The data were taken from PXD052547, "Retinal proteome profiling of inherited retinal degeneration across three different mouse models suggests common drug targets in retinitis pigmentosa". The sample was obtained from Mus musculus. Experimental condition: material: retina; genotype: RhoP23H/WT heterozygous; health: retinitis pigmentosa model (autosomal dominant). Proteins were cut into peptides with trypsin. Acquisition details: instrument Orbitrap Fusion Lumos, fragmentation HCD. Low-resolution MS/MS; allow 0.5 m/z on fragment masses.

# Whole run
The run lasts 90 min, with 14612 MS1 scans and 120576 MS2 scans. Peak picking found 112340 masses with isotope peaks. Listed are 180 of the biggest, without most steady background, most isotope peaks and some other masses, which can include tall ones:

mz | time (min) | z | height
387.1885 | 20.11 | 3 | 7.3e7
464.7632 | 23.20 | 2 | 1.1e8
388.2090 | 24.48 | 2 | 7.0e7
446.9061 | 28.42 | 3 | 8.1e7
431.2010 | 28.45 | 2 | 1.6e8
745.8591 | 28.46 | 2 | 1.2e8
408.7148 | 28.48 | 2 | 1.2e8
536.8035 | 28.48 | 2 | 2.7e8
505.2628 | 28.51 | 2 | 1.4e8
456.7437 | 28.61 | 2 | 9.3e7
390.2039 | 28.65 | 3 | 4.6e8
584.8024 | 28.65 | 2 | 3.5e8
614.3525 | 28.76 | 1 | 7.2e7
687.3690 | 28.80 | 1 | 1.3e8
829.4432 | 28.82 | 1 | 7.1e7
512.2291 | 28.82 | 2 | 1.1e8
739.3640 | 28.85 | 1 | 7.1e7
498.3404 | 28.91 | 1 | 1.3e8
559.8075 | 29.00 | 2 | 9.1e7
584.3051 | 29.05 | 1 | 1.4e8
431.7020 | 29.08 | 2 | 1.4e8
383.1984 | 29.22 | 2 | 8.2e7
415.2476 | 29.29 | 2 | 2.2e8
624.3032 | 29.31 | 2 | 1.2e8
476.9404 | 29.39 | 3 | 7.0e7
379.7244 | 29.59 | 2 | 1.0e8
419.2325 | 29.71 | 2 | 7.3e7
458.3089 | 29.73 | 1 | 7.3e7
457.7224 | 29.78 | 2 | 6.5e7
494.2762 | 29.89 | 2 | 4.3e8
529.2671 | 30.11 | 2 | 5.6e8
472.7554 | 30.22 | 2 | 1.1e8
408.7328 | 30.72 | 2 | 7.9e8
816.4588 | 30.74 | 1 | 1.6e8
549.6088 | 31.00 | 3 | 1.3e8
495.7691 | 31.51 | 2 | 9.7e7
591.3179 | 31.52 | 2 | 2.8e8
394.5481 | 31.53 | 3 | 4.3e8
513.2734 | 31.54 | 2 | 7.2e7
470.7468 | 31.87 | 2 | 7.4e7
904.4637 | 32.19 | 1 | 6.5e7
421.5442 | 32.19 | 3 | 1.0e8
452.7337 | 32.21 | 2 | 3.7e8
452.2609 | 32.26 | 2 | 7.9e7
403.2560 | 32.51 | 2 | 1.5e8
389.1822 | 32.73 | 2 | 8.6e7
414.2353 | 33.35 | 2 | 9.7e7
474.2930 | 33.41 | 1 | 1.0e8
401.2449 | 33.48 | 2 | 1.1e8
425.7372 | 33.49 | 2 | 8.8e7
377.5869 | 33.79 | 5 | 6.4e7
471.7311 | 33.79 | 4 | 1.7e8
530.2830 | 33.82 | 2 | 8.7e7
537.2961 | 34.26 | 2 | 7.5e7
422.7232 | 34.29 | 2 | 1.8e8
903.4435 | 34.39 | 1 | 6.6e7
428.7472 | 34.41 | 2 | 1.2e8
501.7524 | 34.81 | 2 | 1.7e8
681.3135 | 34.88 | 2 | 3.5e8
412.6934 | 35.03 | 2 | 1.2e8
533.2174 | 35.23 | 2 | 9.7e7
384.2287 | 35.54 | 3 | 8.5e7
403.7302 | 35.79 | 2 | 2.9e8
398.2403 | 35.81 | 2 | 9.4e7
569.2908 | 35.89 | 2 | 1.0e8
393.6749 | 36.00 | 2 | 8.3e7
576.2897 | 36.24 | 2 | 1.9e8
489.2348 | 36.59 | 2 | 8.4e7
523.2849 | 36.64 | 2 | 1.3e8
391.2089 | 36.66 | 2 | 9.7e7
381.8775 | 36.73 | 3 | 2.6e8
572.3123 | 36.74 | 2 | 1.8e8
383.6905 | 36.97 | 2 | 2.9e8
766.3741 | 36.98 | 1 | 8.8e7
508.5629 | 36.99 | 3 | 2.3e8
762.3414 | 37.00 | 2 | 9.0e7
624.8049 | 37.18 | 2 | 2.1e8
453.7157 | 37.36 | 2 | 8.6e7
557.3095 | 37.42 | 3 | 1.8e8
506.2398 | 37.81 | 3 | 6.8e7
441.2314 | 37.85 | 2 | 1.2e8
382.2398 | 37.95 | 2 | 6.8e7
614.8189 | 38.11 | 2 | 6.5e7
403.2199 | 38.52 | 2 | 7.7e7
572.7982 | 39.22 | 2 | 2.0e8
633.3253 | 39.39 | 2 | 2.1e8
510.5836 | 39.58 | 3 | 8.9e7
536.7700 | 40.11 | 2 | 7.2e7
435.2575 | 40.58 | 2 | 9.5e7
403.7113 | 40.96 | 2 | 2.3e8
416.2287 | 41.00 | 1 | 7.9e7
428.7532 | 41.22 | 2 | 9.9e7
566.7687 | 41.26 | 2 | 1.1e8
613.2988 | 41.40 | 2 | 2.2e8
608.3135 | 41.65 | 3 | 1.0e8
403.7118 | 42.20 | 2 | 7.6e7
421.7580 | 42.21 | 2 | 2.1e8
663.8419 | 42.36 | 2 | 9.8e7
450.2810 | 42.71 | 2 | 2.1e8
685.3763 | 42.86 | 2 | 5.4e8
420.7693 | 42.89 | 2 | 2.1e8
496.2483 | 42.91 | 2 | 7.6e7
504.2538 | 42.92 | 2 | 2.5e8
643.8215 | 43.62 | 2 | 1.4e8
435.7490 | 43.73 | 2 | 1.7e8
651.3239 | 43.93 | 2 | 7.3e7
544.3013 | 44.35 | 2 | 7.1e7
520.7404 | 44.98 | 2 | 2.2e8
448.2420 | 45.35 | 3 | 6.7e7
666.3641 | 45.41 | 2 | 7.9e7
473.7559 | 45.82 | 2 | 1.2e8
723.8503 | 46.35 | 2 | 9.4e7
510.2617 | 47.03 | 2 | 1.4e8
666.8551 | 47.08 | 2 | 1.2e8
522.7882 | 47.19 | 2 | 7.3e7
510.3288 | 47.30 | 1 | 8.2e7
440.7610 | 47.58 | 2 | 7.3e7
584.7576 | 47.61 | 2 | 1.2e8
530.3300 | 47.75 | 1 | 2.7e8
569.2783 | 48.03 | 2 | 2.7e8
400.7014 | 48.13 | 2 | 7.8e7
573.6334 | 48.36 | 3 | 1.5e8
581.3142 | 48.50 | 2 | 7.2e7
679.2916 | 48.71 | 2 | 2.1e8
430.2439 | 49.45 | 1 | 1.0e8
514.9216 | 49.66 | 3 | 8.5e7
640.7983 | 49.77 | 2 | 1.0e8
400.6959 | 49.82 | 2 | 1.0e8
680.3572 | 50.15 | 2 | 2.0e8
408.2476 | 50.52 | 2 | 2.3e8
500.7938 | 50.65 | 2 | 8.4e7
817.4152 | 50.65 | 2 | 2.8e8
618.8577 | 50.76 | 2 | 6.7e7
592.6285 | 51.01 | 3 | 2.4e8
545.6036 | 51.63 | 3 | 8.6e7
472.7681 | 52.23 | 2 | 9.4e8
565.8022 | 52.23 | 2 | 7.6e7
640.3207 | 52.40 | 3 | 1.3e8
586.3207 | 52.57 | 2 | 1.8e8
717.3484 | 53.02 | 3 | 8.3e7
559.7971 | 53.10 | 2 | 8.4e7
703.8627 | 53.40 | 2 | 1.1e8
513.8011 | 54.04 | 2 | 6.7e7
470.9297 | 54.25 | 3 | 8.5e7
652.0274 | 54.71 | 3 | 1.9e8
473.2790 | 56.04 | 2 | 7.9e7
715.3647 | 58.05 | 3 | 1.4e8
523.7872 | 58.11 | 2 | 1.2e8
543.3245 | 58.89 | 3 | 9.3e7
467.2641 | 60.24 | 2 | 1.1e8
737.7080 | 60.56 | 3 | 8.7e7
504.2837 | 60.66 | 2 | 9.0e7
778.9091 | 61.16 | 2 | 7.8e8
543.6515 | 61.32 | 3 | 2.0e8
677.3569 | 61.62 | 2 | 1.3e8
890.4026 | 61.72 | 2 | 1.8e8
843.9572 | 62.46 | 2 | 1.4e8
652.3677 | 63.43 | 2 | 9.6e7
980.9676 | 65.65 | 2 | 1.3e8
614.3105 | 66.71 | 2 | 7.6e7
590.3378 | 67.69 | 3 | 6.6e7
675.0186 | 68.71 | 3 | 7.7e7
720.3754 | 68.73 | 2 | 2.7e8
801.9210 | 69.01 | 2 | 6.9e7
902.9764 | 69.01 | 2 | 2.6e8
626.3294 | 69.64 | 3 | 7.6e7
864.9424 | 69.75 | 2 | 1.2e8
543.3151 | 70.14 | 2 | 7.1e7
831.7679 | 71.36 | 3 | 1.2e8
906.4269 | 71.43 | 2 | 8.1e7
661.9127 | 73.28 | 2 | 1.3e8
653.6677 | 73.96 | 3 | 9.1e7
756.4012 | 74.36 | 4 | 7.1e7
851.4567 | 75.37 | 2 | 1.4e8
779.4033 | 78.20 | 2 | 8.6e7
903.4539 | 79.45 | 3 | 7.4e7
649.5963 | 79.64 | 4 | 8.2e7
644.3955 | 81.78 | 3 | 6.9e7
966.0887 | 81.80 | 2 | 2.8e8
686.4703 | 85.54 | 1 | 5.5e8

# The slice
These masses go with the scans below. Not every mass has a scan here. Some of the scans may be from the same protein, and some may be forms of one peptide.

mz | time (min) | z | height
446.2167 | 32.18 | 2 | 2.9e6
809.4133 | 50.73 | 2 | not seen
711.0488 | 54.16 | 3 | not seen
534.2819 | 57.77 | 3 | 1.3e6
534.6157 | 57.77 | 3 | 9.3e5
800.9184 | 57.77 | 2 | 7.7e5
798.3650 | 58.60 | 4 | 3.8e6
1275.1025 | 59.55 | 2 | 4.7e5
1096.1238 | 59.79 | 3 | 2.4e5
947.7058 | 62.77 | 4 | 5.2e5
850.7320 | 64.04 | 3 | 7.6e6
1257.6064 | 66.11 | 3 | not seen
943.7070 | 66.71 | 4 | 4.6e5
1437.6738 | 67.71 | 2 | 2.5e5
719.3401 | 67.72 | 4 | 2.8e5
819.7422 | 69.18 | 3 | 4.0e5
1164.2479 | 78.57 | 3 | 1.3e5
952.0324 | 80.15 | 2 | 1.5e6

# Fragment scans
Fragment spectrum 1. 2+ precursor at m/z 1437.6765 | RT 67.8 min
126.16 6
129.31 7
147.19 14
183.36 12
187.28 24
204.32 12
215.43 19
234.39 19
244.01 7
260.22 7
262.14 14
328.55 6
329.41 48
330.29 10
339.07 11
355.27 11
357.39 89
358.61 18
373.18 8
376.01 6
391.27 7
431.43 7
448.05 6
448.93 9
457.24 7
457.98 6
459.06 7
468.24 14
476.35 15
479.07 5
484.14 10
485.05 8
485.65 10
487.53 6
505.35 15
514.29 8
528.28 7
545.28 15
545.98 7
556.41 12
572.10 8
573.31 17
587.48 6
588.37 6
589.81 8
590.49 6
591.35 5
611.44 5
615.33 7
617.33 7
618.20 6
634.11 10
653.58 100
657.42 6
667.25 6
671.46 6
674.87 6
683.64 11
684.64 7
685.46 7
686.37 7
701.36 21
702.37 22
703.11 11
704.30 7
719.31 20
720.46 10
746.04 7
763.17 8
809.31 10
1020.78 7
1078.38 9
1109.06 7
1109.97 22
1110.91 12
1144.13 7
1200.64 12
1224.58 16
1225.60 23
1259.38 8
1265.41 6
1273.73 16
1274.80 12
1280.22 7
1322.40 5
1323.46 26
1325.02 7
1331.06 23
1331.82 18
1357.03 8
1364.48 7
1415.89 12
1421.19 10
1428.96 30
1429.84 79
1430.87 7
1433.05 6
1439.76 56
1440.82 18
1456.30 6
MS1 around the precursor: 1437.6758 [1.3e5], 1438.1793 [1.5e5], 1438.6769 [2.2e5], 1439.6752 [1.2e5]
What it could be:
* TLNFNEEGDAEEAMVDNWRPAQPLK, high
From: Carbonic anhydrase 2 (Ca2, P00920)
What each peak is:
129.31,y1-H2O
147.19,y1
187.28,a2
215.43,b2
260.22,y2
329.41,b3
357.39,y3
476.35,b4
485.65,y4
556.41,y5
573.31,b5-NH3
590.49,b5
653.58,y6
701.36,b6-H2O
702.37,b6-NH3
1109.97,y9
1110.91,y9 iso1
1224.58,y10
1273.73,y22(2+)
1331.06,y23(2+)
1428.96,prec-H2O(2+)

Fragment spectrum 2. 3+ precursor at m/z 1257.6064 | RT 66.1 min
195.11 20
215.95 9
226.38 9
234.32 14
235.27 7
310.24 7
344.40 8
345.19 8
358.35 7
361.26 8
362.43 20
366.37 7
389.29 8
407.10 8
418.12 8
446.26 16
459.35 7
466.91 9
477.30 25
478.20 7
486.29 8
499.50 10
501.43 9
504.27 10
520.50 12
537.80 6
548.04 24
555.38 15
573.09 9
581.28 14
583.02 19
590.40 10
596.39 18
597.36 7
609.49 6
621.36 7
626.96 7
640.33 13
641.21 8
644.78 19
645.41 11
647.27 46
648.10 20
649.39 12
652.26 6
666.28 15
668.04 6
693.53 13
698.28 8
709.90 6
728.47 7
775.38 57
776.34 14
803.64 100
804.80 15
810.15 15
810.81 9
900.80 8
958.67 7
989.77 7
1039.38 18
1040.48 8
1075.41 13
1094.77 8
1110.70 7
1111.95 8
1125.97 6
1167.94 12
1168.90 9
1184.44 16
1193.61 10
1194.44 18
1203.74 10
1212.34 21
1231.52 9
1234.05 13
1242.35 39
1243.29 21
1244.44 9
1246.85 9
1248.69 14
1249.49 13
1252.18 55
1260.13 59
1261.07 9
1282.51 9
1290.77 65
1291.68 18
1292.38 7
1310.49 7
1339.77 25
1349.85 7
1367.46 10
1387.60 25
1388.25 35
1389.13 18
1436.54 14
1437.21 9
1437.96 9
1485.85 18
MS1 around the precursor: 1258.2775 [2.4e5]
What it could be:
* YGPQYGHPPPPPPPPDYGPHADSPVLMVYGLDQSK, high
From: Heterogeneous nuclear ribonucleoprotein L (Hnrnpl, Q8R081)
What each peak is:
234.32,y2
344.40,y3-H2O
345.19,y3-NH3
362.43,y3
446.26,b4
459.35,y4-H2O
477.30,y4
478.20,y4 iso1
499.50,b9(2+)
548.04,b10(2+)
590.40,y5
596.39,b11(2+)
609.49,b5
626.96,y11(2+)
644.78,b12(2+)
647.27,y6
648.10,y6 iso1
649.39,b6-NH3
666.28,b6
775.38,a7
803.64,b7
804.80,b7 iso1
1039.38,y19(2+)
1075.41,b20(2+)
1094.77,b10
1110.70,b21(2+)
1193.61,y22(2+)
1242.35,y23(2+)
1260.13,b24(2+)
1290.77,y24(2+)
1349.85,y12
1387.60,y26(2+)
1436.54,y27(2+)

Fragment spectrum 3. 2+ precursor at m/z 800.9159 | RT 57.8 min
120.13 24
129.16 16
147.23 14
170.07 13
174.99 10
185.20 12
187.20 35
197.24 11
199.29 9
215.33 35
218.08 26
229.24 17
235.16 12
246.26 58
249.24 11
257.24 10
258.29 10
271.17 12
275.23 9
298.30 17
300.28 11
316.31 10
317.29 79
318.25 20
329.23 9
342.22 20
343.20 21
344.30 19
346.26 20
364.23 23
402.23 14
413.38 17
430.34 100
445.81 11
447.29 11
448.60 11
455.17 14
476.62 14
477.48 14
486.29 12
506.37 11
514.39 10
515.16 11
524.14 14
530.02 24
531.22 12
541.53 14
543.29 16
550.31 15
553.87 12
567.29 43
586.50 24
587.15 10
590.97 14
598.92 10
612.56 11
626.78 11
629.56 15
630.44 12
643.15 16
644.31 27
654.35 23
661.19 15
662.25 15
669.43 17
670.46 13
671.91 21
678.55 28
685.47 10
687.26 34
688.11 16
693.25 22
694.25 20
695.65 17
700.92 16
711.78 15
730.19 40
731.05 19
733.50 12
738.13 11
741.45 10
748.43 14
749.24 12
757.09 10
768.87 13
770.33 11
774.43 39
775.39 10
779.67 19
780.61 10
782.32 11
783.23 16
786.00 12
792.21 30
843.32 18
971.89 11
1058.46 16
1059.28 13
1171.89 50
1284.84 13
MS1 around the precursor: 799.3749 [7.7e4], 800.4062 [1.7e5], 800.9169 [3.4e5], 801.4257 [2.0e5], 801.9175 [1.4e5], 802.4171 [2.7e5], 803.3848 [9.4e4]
What it could be:
* NMALLSQLYHSPAR, high
From: ELAV-like protein 1 (Elavl1, P70372)
What each peak is:
218.08,a2
229.24,b2-NH3 or y2-NH3
246.26,y2 or b2
300.28,b3-NH3
317.29,b3
343.20,y3
402.23,a4
430.34,y4 or b4
530.02,y9(2+)
543.29,b5
567.29,y5
586.50,y10(2+) or b10(2+)
612.56,b6-H2O
643.15,y11(2+)
678.55,y12(2+) or b12(2+)
730.19,y6
731.05,y6 iso1
741.45,b7-NH3
792.21,prec-H2O(2+)
1058.46,y9
1171.89,y10
1284.84,y11

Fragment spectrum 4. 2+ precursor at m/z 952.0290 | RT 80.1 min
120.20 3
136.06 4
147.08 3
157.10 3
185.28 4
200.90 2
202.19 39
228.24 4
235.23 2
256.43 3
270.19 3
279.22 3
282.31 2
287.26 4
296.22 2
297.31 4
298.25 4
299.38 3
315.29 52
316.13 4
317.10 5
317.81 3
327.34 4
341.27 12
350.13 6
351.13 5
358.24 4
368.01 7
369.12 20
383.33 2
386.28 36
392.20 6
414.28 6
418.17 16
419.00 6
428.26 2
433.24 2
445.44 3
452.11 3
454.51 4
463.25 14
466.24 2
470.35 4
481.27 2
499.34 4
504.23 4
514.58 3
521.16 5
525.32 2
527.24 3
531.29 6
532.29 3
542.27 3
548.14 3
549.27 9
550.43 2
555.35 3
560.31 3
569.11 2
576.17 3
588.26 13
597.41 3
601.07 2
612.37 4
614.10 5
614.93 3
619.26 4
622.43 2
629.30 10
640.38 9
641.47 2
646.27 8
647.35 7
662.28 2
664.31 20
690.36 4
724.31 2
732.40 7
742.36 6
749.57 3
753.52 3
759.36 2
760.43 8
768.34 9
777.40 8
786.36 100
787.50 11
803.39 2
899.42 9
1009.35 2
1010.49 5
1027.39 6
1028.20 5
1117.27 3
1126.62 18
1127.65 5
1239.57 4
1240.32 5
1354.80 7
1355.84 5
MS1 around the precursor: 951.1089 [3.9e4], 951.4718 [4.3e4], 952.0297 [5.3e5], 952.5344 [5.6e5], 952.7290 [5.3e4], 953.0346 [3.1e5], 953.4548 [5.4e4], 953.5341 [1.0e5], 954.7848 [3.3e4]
What it could be:
* SNLAYDIVQLPTGLTGIK, high
From: Heat shock 70 kDa protein 4 (Hspa4, Q61316)
What each peak is:
136.06,immonium Y
147.08,y1
202.19,b2
287.26,a3
297.31,b3-H2O
315.29,b3
317.10,y3
358.24,a4
369.12,b4-NH3
386.28,b4
418.17,y4
419.00,y4 iso1
549.27,b5
550.43,b5 iso1
588.26,y6
646.27,b6-H2O
664.31,b6
760.43,b7-NH3
768.34,y8-H2O
777.40,b7
786.36,y8
787.50,y8 iso1
899.42,y9
1126.62,y11
1127.65,y11 iso1

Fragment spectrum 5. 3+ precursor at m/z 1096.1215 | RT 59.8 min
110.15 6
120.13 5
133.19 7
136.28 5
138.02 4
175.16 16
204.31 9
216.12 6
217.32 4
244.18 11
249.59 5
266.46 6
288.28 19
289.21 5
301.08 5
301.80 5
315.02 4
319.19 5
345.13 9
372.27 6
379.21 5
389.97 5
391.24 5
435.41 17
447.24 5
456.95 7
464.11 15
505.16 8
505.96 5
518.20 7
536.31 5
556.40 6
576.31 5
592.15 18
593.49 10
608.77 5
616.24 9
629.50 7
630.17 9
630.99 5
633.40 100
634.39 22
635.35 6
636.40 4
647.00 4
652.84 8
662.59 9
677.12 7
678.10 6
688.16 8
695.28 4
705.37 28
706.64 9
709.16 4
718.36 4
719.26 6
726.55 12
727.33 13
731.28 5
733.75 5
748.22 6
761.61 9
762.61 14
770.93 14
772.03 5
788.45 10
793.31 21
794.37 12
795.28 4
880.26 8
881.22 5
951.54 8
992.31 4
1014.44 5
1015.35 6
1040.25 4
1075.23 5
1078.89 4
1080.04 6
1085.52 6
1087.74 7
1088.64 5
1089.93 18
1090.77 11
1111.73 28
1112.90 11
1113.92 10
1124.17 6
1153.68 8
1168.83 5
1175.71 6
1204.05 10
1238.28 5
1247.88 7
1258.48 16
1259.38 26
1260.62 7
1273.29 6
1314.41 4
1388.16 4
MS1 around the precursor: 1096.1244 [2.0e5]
What it could be:
* YYHQLTEGC(cam)GNEAC(cam)TNEFC(cam)ASC(cam)PTFLR picked at isotope +1, low
* YYHQLTEGC(cam)GN(deam)EAC(cam)TNEFC(cam)ASC(cam)PTFLR, very low
* YYHQLTEGC(cam)GNEAC(cam)TN(deam)EFC(cam)ASC(cam)PTFLR, very low
From: Ubiquitin-protein ligase E3A (Ube3a, O08759)
What each peak is, taking the likeliest candidate:
110.15,immonium H
120.13,immonium F
175.16,y1
288.28,y2
435.41,y3
464.11,b3
536.31,y4
592.15,b4
633.40,y5
634.39,y5 iso1
662.59,b11(2+)
705.37,b5
762.61,b13(2+)
788.45,b6-H2O
793.31,y6
794.37,y6 iso1
951.54,y8
1014.44,b17(2+)
1089.93,prec-H2O(3+)
1111.73,y9
1112.90,y9 iso1
1258.48,y10

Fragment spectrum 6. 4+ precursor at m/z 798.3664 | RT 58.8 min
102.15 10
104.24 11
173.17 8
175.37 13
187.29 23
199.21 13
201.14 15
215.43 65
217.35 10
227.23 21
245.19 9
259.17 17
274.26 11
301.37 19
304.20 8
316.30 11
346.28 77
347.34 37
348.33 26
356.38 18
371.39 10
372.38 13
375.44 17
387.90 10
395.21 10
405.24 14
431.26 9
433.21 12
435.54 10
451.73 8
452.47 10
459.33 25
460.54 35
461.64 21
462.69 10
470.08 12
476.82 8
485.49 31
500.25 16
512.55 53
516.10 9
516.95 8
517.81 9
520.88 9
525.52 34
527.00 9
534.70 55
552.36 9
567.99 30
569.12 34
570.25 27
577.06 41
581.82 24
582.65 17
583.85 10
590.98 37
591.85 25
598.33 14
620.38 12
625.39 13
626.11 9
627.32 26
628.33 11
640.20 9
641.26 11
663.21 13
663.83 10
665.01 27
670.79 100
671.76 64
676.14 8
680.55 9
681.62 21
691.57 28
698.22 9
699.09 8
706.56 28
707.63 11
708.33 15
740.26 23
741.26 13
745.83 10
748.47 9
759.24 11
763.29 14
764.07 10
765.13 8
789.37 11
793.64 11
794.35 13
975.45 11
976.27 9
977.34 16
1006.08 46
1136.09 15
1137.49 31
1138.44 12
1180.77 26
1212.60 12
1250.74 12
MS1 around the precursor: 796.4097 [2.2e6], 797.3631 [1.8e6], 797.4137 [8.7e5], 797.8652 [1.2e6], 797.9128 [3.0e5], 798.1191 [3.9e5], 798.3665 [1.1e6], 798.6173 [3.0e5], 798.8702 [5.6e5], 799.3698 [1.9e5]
What it could be:
* EAGHGTQ(deam)KEEIPEEELAEDVEEIDHAER, low
* EAGHGTQKEEIPEEELAEDVEEIDHAER picked at isotope +1, very low
From: Plasma membrane calcium-transporting ATPase 1 (Atp2b1, G5E829), if the peptide is right
What each peak is, taking the likeliest candidate:
102.15,a1
173.17,a2
201.14,b2
304.20,y2
395.21,b4
512.55,y4
534.70,b10(2+)
627.32,y5
628.33,y5 iso1
670.79,y17(3+)
740.26,y6
741.26,y6 iso1
1212.60,y10

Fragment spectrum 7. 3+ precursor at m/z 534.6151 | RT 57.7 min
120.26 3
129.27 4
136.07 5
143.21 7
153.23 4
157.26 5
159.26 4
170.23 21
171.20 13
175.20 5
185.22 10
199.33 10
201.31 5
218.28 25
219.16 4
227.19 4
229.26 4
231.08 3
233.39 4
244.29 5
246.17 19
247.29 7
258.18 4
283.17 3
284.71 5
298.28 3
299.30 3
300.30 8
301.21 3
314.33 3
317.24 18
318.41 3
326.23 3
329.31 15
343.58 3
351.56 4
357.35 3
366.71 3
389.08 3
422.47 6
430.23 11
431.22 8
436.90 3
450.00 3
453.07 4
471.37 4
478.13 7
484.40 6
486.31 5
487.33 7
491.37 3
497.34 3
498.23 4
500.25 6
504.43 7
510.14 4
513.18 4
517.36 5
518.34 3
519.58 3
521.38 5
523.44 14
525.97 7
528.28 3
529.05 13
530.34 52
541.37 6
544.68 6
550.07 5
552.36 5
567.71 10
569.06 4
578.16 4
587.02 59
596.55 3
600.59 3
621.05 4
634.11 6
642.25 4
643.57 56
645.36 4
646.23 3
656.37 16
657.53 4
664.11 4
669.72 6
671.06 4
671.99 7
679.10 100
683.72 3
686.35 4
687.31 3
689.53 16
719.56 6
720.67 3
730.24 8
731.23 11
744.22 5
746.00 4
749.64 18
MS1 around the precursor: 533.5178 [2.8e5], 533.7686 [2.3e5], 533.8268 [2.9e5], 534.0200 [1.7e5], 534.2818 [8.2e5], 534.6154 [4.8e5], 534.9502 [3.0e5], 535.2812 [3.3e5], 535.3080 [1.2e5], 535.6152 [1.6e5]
What it could be:
* NMALLSQ(deam)LYHSPAR, very low
From: ELAV-like protein 1 (Elavl1, P70372), if the peptide is right
What each peak is:
136.07,immonium Y
175.20,y1
246.17,y2 or b2
317.24,b3
430.23,y4 or b4
529.05,prec-H2O(3+)
530.34,y9(2+)
587.02,y10(2+) or b10(2+)
643.57,y11(2+)
679.10,y12(2+) or b12(2+)
730.24,y6

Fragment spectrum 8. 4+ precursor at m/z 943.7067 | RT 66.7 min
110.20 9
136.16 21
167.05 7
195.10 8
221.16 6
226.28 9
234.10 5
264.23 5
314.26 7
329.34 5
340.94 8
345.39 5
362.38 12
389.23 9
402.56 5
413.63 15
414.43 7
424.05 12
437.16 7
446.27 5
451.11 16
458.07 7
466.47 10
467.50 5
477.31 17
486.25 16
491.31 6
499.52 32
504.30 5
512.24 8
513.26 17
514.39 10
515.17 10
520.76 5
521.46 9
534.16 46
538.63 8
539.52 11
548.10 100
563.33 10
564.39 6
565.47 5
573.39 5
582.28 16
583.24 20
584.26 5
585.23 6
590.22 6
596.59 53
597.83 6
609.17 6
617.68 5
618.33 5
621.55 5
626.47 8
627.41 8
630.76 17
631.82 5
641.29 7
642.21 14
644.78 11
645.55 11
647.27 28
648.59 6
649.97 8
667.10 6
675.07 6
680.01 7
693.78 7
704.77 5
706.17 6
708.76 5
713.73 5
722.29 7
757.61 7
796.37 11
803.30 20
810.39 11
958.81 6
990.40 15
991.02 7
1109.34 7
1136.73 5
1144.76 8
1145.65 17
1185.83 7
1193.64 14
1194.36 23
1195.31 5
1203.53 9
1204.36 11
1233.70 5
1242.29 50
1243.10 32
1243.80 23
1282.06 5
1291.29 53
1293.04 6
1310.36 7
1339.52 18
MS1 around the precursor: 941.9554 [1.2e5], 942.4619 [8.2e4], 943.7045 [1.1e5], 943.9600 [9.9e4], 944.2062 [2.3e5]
What it could be:
* YGPQYGHPPPPPPPPDYGPHADSPVLMVYGLDQSK picked at isotope +1, medium
From: Heterogeneous nuclear ribonucleoprotein L (Hnrnpl, Q8R081), if the peptide is right
What each peak is:
110.20,immonium H
136.16,immonium Y
221.16,b2
234.10,y2
362.38,y3
446.27,b4
451.11,b8(2+)
477.31,y4
499.52,b9(2+)
548.10,b10(2+)
590.22,y5
596.59,b11(2+)
609.17,b5
644.78,b12(2+)
647.27,y6
796.37,y22(3+)
803.30,b7
810.39,y7
990.40,y28(3+)
1193.64,y22(2+)
1242.29,y23(2+)
1339.52,y25(2+)

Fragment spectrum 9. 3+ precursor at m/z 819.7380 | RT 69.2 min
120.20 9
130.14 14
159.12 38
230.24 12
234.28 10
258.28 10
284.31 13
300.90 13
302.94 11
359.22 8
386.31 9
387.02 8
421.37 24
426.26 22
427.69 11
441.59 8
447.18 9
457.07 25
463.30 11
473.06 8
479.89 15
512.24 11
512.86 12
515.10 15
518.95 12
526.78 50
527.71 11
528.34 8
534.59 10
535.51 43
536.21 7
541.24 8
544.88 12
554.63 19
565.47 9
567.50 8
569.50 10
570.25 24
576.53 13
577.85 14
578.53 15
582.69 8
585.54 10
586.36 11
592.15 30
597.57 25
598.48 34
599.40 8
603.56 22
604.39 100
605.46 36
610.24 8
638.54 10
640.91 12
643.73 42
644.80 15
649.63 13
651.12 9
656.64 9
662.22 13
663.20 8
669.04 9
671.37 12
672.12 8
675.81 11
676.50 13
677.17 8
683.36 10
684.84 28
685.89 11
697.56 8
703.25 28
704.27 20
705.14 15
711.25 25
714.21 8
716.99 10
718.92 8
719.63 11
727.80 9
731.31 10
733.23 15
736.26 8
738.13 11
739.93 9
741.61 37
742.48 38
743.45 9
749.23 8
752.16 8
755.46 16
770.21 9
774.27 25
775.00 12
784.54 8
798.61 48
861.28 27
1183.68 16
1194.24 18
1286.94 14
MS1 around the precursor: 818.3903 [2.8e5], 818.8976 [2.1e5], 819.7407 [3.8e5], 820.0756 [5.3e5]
What it could be:
* TGPFAEHSNQ(deam)LWNISAVPSWSK, very low
* TGPFAEHSN(deam)QLWNISAVPSWSK, very low
* TGPFAEHSNQLWNISAVPSWSK picked at isotope +1, very low
* TGPFAEHSNQLWN(deam)ISAVPSWSK, very low
From: Serine/threonine-protein phosphatase 2A activator (Ptpa, P58389)
What each peak is, taking the likeliest candidate:
120.20,immonium F
234.28,y2
535.51,b10(2+)
544.88,y10(2+)
592.15,b11(2+)
604.39,y5
605.46,y5 iso1
662.22,y17(3+)
703.25,y6
742.48,b13(2+)
774.27,y7
798.61,b14(2+)
861.28,y8
1183.68,b11

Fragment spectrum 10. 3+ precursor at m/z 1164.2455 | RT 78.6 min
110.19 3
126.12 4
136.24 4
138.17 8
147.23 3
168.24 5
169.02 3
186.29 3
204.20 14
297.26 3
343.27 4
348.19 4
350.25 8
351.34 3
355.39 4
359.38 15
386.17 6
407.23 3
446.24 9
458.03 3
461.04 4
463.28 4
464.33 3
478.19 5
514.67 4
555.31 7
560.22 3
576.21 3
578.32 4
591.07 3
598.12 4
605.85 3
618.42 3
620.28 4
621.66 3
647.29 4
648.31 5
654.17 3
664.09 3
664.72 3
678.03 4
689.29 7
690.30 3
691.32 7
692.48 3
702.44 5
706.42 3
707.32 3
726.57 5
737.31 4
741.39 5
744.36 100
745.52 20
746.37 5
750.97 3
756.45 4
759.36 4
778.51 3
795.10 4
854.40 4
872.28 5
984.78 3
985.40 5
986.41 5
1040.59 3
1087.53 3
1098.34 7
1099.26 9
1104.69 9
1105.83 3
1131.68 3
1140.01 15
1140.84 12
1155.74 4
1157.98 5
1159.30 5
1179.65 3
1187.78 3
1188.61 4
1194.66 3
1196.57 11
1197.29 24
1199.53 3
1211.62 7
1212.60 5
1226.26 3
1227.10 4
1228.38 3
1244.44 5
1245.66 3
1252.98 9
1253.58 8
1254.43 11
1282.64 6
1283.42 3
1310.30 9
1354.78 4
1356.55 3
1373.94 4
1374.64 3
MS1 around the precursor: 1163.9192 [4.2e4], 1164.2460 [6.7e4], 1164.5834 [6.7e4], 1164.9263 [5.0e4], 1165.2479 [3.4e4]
What it could be:
* VLHPPPDQENVQYADLDFEAILLQPSNSPDK picked at isotope +1, fairly high
From: Acylamino-acid-releasing enzyme (Apeh, Q8R146)
What each peak is:
350.25,b3
351.34,b3 iso1
359.38,y3
446.24,y4
560.22,y5
647.29,y6
744.36,y7
745.52,y7 iso1
756.45,b7
854.40,y8-H2O
1104.69,b19(2+)
1140.01,b20(2+)
1194.66,y11-NH3
1196.57,b21(2+)
1211.62,y11
1212.60,y11 iso1
1252.98,b22(2+)
1282.64,y12
1354.78,b12

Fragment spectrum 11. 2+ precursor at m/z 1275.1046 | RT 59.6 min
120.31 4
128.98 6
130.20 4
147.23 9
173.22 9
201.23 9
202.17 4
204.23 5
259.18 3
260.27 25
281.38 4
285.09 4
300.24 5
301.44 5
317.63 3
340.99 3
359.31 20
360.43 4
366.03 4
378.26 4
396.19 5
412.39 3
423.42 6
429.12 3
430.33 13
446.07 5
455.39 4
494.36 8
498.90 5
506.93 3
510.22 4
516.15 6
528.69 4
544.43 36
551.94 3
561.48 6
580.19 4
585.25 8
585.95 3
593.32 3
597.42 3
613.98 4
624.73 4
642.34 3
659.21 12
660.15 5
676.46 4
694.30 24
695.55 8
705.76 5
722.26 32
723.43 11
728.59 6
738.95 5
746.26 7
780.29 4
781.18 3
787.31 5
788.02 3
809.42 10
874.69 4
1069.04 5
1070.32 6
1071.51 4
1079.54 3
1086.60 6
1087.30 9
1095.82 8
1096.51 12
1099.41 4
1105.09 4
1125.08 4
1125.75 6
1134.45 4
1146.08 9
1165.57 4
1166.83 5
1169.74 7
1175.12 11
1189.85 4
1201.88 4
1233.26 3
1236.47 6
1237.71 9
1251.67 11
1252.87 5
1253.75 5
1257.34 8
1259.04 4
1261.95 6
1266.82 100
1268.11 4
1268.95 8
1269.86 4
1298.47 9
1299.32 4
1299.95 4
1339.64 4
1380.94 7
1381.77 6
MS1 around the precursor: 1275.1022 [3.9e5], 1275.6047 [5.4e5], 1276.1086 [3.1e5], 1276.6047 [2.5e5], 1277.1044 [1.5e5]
What it could be:
* SIVNNGHSFNVEFDDSQDNAVLK, high
From: Carbonic anhydrase 2 (Ca2, P00920)
What each peak is:
147.23,y1
173.22,a2
201.23,b2
260.27,y2
300.24,b3
359.31,y3
360.43,y3 iso1
396.19,b4-H2O
412.39,y4-H2O
430.33,y4
510.22,b5-H2O
544.43,y5
585.25,b6
642.34,y6-NH3
659.21,y6
660.15,y6 iso1
694.30,a7
722.26,b7
723.43,b7 iso1
809.42,b8
874.69,y8
1086.60,y10-H2O
1169.74,b11
1175.12,y21(2+)
1251.67,y11
1252.87,y11 iso1
1298.47,b12
1299.32,b12 iso1

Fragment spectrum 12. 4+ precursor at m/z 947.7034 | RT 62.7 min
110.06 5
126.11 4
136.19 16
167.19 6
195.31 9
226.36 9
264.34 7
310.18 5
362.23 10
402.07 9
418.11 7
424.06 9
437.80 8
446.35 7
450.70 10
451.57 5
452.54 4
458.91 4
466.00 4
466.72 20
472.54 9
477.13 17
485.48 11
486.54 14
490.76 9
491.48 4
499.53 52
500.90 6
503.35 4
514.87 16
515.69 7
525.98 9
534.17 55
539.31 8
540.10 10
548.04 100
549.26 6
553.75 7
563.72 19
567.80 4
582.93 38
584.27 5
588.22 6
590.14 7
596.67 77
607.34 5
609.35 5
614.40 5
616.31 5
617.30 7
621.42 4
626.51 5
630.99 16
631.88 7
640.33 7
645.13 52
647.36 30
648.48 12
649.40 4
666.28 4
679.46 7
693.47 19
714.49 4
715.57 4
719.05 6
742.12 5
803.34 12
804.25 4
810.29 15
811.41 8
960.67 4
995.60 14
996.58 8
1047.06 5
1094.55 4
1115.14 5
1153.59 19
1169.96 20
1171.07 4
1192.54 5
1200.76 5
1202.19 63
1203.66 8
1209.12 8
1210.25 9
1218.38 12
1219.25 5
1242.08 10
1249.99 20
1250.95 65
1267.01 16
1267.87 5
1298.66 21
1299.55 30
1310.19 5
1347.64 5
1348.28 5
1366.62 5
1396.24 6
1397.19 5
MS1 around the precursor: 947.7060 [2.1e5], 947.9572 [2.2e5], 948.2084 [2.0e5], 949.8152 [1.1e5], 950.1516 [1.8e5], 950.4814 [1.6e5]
What it could be: none found

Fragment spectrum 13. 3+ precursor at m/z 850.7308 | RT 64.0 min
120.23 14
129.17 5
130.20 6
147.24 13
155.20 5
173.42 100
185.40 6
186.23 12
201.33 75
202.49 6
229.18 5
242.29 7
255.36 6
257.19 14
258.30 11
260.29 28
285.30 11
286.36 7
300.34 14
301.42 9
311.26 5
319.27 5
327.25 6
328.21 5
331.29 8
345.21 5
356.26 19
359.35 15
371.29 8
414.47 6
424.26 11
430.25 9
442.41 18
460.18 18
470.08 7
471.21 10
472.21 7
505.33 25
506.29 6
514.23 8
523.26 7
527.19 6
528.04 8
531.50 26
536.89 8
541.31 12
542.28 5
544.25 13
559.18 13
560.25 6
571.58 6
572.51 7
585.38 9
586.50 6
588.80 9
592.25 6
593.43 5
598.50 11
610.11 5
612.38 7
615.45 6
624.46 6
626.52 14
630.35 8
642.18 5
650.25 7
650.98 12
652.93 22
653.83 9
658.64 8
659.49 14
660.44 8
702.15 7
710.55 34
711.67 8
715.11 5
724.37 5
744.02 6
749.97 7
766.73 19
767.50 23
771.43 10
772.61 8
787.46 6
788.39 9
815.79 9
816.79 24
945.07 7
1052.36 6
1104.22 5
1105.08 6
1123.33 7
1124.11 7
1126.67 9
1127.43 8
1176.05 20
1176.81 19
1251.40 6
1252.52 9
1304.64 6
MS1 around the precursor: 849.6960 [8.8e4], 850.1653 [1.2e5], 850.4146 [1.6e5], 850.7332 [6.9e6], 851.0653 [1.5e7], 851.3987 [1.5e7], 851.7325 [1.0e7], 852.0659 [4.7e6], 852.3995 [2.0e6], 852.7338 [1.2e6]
What it could be:
* SIVNN(deam)GHSFNVEFDDSQDNAVLK, low
* SIVNNGHSFN(deam)VEFDDSQDNAVLK, very low
* SIVNNGHSFNVEFDDSQ(deam)DNAVLK, very low
* SIVN(deam)NGHSFNVEFDDSQDNAVLK, very low
The doubt is over which residue is modified.
From: Carbonic anhydrase 2 (Ca2, P00920)
What each peak is, taking the likeliest candidate:
120.23,immonium F
129.17,y1-H2O
130.20,y1-NH3
147.24,y1
173.42,a2
201.33,b2
242.29,y2-H2O
260.29,y2
300.34,b3
359.35,y3
414.47,b4
626.52,y11(2+)
659.49,y6
660.44,y6 iso1
787.46,y7

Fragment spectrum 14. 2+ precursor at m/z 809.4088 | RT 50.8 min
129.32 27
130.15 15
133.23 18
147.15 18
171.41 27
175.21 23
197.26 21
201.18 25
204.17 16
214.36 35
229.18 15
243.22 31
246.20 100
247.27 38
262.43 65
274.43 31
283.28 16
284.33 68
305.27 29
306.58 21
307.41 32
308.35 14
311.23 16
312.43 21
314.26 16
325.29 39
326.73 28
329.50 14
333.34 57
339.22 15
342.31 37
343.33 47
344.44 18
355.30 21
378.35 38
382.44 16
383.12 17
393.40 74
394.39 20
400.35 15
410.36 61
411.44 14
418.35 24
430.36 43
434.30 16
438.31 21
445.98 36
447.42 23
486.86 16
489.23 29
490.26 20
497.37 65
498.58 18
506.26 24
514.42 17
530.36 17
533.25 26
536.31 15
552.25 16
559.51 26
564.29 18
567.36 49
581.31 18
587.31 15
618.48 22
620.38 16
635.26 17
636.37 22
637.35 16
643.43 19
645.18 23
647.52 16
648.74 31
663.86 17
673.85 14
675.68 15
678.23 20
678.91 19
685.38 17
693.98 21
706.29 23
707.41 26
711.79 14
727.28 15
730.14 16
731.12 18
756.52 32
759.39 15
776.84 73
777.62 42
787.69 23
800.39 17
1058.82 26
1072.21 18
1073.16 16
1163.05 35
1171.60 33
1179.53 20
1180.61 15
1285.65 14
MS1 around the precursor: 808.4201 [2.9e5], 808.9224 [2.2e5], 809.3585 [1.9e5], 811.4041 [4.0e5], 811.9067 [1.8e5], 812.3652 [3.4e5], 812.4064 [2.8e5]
Relative to scan 3, the neutral mass is about 16.99 Da heavier. Recurring here: that scan's y3, y5, y9(2+) and y11(2+).
What it could be:
* NM(ox)ALLSQ(deam)LYHSPAR, medium
* NM(ox)ALLSQLYHSPAR picked at isotope +1, very low
A deamidated peptide is hard to tell from a heavier isotope of the unmodified one.
From: ELAV-like protein 1 (Elavl1, P70372)
What each peak is, taking the likeliest candidate:
175.21,y1
229.18,y2-NH3
246.20,y2
262.43,b2
305.27,a3
325.29,y3-H2O
333.34,b3
343.33,y3
418.35,a4
430.36,y4
486.86,y8(2+)
530.36,y9(2+)
559.51,b5
567.36,y5
618.48,a6
643.43,y11(2+)
800.39,prec-H2O(2+)
1285.65,y11

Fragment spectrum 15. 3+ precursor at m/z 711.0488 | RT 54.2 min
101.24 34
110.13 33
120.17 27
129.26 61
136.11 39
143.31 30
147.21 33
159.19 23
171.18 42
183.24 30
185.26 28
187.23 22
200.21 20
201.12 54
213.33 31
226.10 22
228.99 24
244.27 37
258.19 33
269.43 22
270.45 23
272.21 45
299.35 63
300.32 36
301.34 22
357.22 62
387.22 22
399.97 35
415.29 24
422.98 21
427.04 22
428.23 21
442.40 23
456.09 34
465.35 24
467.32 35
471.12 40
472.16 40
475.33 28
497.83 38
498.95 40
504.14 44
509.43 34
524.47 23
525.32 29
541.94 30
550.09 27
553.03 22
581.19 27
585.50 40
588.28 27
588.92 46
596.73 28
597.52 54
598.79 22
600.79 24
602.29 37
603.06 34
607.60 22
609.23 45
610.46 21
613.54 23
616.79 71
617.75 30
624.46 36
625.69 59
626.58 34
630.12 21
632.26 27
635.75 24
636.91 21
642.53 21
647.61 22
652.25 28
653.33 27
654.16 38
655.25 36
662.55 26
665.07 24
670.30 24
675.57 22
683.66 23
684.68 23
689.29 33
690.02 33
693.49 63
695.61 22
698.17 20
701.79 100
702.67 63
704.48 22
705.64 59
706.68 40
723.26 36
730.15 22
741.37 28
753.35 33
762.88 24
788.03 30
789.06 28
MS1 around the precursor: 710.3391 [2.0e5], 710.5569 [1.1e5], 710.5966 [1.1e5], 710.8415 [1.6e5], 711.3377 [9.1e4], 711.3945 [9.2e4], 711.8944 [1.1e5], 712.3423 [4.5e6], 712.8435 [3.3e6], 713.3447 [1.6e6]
What it could be: not identified

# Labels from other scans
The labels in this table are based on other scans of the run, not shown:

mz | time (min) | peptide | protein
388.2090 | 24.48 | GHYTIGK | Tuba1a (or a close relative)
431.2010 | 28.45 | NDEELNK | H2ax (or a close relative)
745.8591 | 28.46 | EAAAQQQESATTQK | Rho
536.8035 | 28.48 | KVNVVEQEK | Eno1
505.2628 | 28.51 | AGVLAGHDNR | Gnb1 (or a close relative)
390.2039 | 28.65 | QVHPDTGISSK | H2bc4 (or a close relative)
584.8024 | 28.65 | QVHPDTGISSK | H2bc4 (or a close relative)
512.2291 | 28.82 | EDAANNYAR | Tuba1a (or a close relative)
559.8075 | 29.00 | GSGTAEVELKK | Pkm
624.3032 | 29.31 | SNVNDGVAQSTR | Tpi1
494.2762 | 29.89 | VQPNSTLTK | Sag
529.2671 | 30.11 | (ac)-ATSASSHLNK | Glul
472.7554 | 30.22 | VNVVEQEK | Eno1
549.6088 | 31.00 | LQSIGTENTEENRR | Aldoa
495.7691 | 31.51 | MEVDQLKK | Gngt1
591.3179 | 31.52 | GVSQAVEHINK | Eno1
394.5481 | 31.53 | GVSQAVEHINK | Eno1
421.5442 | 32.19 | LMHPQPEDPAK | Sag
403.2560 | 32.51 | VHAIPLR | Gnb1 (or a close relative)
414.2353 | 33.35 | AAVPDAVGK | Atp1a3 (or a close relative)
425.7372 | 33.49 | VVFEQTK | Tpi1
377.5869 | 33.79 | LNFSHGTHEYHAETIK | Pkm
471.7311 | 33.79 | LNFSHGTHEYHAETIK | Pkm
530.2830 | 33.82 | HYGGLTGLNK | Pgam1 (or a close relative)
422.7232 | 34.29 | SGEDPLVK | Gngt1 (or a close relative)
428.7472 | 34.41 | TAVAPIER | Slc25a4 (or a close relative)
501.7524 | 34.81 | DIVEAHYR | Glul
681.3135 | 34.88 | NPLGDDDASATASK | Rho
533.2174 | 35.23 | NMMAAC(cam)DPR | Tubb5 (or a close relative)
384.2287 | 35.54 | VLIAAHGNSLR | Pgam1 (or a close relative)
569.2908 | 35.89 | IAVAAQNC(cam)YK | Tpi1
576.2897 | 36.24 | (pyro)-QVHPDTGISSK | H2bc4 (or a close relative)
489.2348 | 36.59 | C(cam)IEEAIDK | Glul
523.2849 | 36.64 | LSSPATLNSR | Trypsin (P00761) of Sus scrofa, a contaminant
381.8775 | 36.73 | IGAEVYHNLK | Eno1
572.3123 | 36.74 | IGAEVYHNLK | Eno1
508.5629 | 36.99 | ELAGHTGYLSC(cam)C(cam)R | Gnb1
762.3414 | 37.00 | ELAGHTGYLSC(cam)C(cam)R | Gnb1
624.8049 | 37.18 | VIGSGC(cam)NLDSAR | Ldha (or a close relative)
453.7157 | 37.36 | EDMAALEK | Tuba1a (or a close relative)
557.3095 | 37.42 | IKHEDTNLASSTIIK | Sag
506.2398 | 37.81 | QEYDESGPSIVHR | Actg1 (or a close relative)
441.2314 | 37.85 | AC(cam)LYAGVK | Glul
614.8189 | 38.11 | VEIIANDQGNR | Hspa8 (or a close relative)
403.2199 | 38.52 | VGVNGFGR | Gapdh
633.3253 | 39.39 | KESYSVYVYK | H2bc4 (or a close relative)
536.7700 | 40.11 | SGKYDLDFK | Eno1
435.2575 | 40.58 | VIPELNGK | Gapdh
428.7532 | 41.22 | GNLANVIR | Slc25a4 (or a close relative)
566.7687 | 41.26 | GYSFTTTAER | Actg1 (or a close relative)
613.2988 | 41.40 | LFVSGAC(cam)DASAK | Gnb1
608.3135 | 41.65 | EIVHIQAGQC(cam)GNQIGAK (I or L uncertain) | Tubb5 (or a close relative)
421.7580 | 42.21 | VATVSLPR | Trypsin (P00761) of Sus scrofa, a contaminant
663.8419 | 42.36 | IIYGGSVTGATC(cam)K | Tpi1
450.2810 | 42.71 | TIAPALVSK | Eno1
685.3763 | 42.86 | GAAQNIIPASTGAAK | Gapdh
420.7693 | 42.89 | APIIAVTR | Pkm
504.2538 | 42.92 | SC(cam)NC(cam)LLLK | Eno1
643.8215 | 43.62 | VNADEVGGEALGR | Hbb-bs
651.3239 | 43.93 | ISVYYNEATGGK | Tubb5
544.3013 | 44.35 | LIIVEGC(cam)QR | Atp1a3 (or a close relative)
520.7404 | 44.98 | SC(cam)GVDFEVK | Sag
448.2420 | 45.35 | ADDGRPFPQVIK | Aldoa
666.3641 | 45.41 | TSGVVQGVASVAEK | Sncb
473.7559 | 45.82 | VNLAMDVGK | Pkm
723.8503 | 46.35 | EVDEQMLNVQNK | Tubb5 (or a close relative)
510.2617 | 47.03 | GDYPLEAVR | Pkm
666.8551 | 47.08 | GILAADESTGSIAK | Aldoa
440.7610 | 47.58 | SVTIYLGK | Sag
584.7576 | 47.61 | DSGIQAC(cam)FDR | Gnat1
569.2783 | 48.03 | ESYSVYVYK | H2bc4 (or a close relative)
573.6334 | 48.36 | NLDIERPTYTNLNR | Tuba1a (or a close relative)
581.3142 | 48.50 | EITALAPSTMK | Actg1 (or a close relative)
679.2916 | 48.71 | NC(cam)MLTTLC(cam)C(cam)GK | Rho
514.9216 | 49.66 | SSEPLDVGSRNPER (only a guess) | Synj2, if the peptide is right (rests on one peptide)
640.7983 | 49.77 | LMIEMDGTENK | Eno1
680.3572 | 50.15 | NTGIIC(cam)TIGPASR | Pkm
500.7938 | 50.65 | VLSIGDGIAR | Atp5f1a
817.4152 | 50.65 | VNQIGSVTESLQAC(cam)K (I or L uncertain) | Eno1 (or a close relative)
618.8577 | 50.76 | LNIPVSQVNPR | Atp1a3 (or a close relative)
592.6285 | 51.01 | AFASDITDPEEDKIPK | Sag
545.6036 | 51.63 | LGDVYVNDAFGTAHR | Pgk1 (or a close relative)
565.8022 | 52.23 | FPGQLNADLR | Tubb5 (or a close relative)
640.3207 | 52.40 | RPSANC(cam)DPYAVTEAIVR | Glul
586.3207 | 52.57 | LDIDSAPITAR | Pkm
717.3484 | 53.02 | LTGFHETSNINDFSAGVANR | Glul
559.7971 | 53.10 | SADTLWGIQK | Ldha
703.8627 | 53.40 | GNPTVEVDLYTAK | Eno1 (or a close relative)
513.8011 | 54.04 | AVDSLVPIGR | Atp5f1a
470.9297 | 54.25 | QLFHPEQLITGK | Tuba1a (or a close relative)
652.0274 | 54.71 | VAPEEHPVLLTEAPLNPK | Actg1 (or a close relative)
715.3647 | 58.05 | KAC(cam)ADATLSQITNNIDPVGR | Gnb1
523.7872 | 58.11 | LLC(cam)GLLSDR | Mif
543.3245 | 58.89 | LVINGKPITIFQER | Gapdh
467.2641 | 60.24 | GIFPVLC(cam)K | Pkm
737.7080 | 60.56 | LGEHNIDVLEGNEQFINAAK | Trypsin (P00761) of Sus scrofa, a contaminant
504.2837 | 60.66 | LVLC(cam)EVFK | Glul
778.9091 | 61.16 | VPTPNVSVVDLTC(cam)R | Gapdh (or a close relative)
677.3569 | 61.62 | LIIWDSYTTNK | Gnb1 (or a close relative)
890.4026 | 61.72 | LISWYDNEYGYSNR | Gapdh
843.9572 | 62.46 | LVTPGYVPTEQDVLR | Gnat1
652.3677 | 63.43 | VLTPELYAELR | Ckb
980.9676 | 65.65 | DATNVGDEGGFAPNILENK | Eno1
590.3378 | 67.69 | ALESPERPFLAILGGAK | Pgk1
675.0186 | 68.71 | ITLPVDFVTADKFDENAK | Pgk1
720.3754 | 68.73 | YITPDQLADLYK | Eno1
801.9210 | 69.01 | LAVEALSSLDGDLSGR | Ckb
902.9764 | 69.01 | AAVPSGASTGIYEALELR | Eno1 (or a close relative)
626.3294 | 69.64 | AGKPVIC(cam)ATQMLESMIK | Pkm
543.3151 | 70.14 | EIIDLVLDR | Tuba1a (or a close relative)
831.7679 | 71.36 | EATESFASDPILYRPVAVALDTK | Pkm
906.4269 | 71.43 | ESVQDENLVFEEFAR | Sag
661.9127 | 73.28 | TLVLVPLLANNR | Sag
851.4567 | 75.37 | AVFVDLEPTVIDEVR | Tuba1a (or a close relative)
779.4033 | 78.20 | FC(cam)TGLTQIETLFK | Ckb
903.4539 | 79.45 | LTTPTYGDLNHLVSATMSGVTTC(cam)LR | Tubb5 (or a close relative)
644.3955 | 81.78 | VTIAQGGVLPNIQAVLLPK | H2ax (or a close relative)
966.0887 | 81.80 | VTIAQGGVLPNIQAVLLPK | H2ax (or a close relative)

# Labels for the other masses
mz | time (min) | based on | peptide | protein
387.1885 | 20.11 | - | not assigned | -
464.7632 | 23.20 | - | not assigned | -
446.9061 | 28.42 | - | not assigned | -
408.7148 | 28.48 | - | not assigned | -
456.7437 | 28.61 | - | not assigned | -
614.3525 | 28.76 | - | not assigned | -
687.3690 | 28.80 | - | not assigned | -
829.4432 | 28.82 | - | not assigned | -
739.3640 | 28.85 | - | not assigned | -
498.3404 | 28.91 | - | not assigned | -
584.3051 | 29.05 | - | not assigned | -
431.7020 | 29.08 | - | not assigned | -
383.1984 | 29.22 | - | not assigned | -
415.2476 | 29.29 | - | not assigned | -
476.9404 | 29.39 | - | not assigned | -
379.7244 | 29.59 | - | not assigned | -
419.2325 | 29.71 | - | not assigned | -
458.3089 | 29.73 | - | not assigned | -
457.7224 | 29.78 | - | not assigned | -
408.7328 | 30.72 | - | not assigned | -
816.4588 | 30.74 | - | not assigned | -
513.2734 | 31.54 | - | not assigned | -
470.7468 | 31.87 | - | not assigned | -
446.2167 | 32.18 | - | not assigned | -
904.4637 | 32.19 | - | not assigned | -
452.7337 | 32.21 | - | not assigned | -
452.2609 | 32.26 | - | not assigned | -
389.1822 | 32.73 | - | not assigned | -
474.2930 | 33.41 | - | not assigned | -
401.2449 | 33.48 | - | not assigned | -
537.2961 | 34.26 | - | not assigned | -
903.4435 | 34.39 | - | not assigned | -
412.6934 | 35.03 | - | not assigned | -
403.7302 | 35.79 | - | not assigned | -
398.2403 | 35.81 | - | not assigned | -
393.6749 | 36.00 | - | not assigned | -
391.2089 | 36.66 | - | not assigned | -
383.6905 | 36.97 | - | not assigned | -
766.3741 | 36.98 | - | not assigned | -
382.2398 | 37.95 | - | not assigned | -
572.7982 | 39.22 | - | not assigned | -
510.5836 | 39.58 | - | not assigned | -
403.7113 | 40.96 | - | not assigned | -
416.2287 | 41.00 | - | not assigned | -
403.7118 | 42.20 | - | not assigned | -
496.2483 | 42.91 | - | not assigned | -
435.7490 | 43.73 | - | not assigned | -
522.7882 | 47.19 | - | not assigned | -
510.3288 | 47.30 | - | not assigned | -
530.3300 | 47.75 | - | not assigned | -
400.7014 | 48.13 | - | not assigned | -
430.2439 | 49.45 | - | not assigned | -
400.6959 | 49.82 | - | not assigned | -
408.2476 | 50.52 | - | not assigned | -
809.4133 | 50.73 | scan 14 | NM(ox)ALLSQ(deam)LYHSPAR (uncertain) | Elavl1
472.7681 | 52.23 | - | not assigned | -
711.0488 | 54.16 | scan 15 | not assigned | -
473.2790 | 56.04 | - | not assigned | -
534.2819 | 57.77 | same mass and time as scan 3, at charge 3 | NMALLSQLYHSPAR | Elavl1
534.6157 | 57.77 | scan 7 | NMALLSQ(deam)LYHSPAR (only a guess) | Elavl1, if the peptide is right
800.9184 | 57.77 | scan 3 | NMALLSQLYHSPAR | Elavl1
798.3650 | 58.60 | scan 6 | EAGHGTQ(deam)KEEIPEEELAEDVEEIDHAER (uncertain) | Atp2b1, if the peptide is right
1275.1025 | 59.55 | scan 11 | SIVNNGHSFNVEFDDSQDNAVLK | Ca2
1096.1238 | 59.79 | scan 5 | YYHQLTEGC(cam)GNEAC(cam)TNEFC(cam)ASC(cam)PTFLR picked at isotope +1 (modification uncertain) | Ube3a
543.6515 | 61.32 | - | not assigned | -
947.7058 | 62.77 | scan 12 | not assigned | -
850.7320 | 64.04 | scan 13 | SIVNN(deam)GHSFNVEFDDSQDNAVLK (site uncertain) | Ca2
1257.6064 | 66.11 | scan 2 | YGPQYGHPPPPPPPPDYGPHADSPVLMVYGLDQSK | Hnrnpl
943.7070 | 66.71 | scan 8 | YGPQYGHPPPPPPPPDYGPHADSPVLMVYGLDQSK picked at isotope +1 (uncertain) | Hnrnpl, if the peptide is right
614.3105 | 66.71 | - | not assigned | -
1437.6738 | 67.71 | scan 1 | TLNFNEEGDAEEAMVDNWRPAQPLK | Ca2
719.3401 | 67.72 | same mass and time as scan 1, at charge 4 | TLNFNEEGDAEEAMVDNWRPAQPLK | Ca2
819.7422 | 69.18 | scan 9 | TGPFAEHSNQ(deam)LWNISAVPSWSK (modification uncertain) | Ptpa
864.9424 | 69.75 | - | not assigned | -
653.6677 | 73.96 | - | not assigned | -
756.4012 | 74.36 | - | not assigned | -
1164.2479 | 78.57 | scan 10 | VLHPPPDQENVQYADLDFEAILLQPSNSPDK picked at isotope +1 | Apeh
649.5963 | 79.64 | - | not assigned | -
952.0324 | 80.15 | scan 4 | SNLAYDIVQLPTGLTGIK | Hspa4
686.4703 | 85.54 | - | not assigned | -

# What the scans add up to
- Scans 1, 11 and 13: 2 peptides of Carbonic anhydrase 2 (Ca2, P00920). These scans cover residues 58-80 and 227-251 of its 260 residues.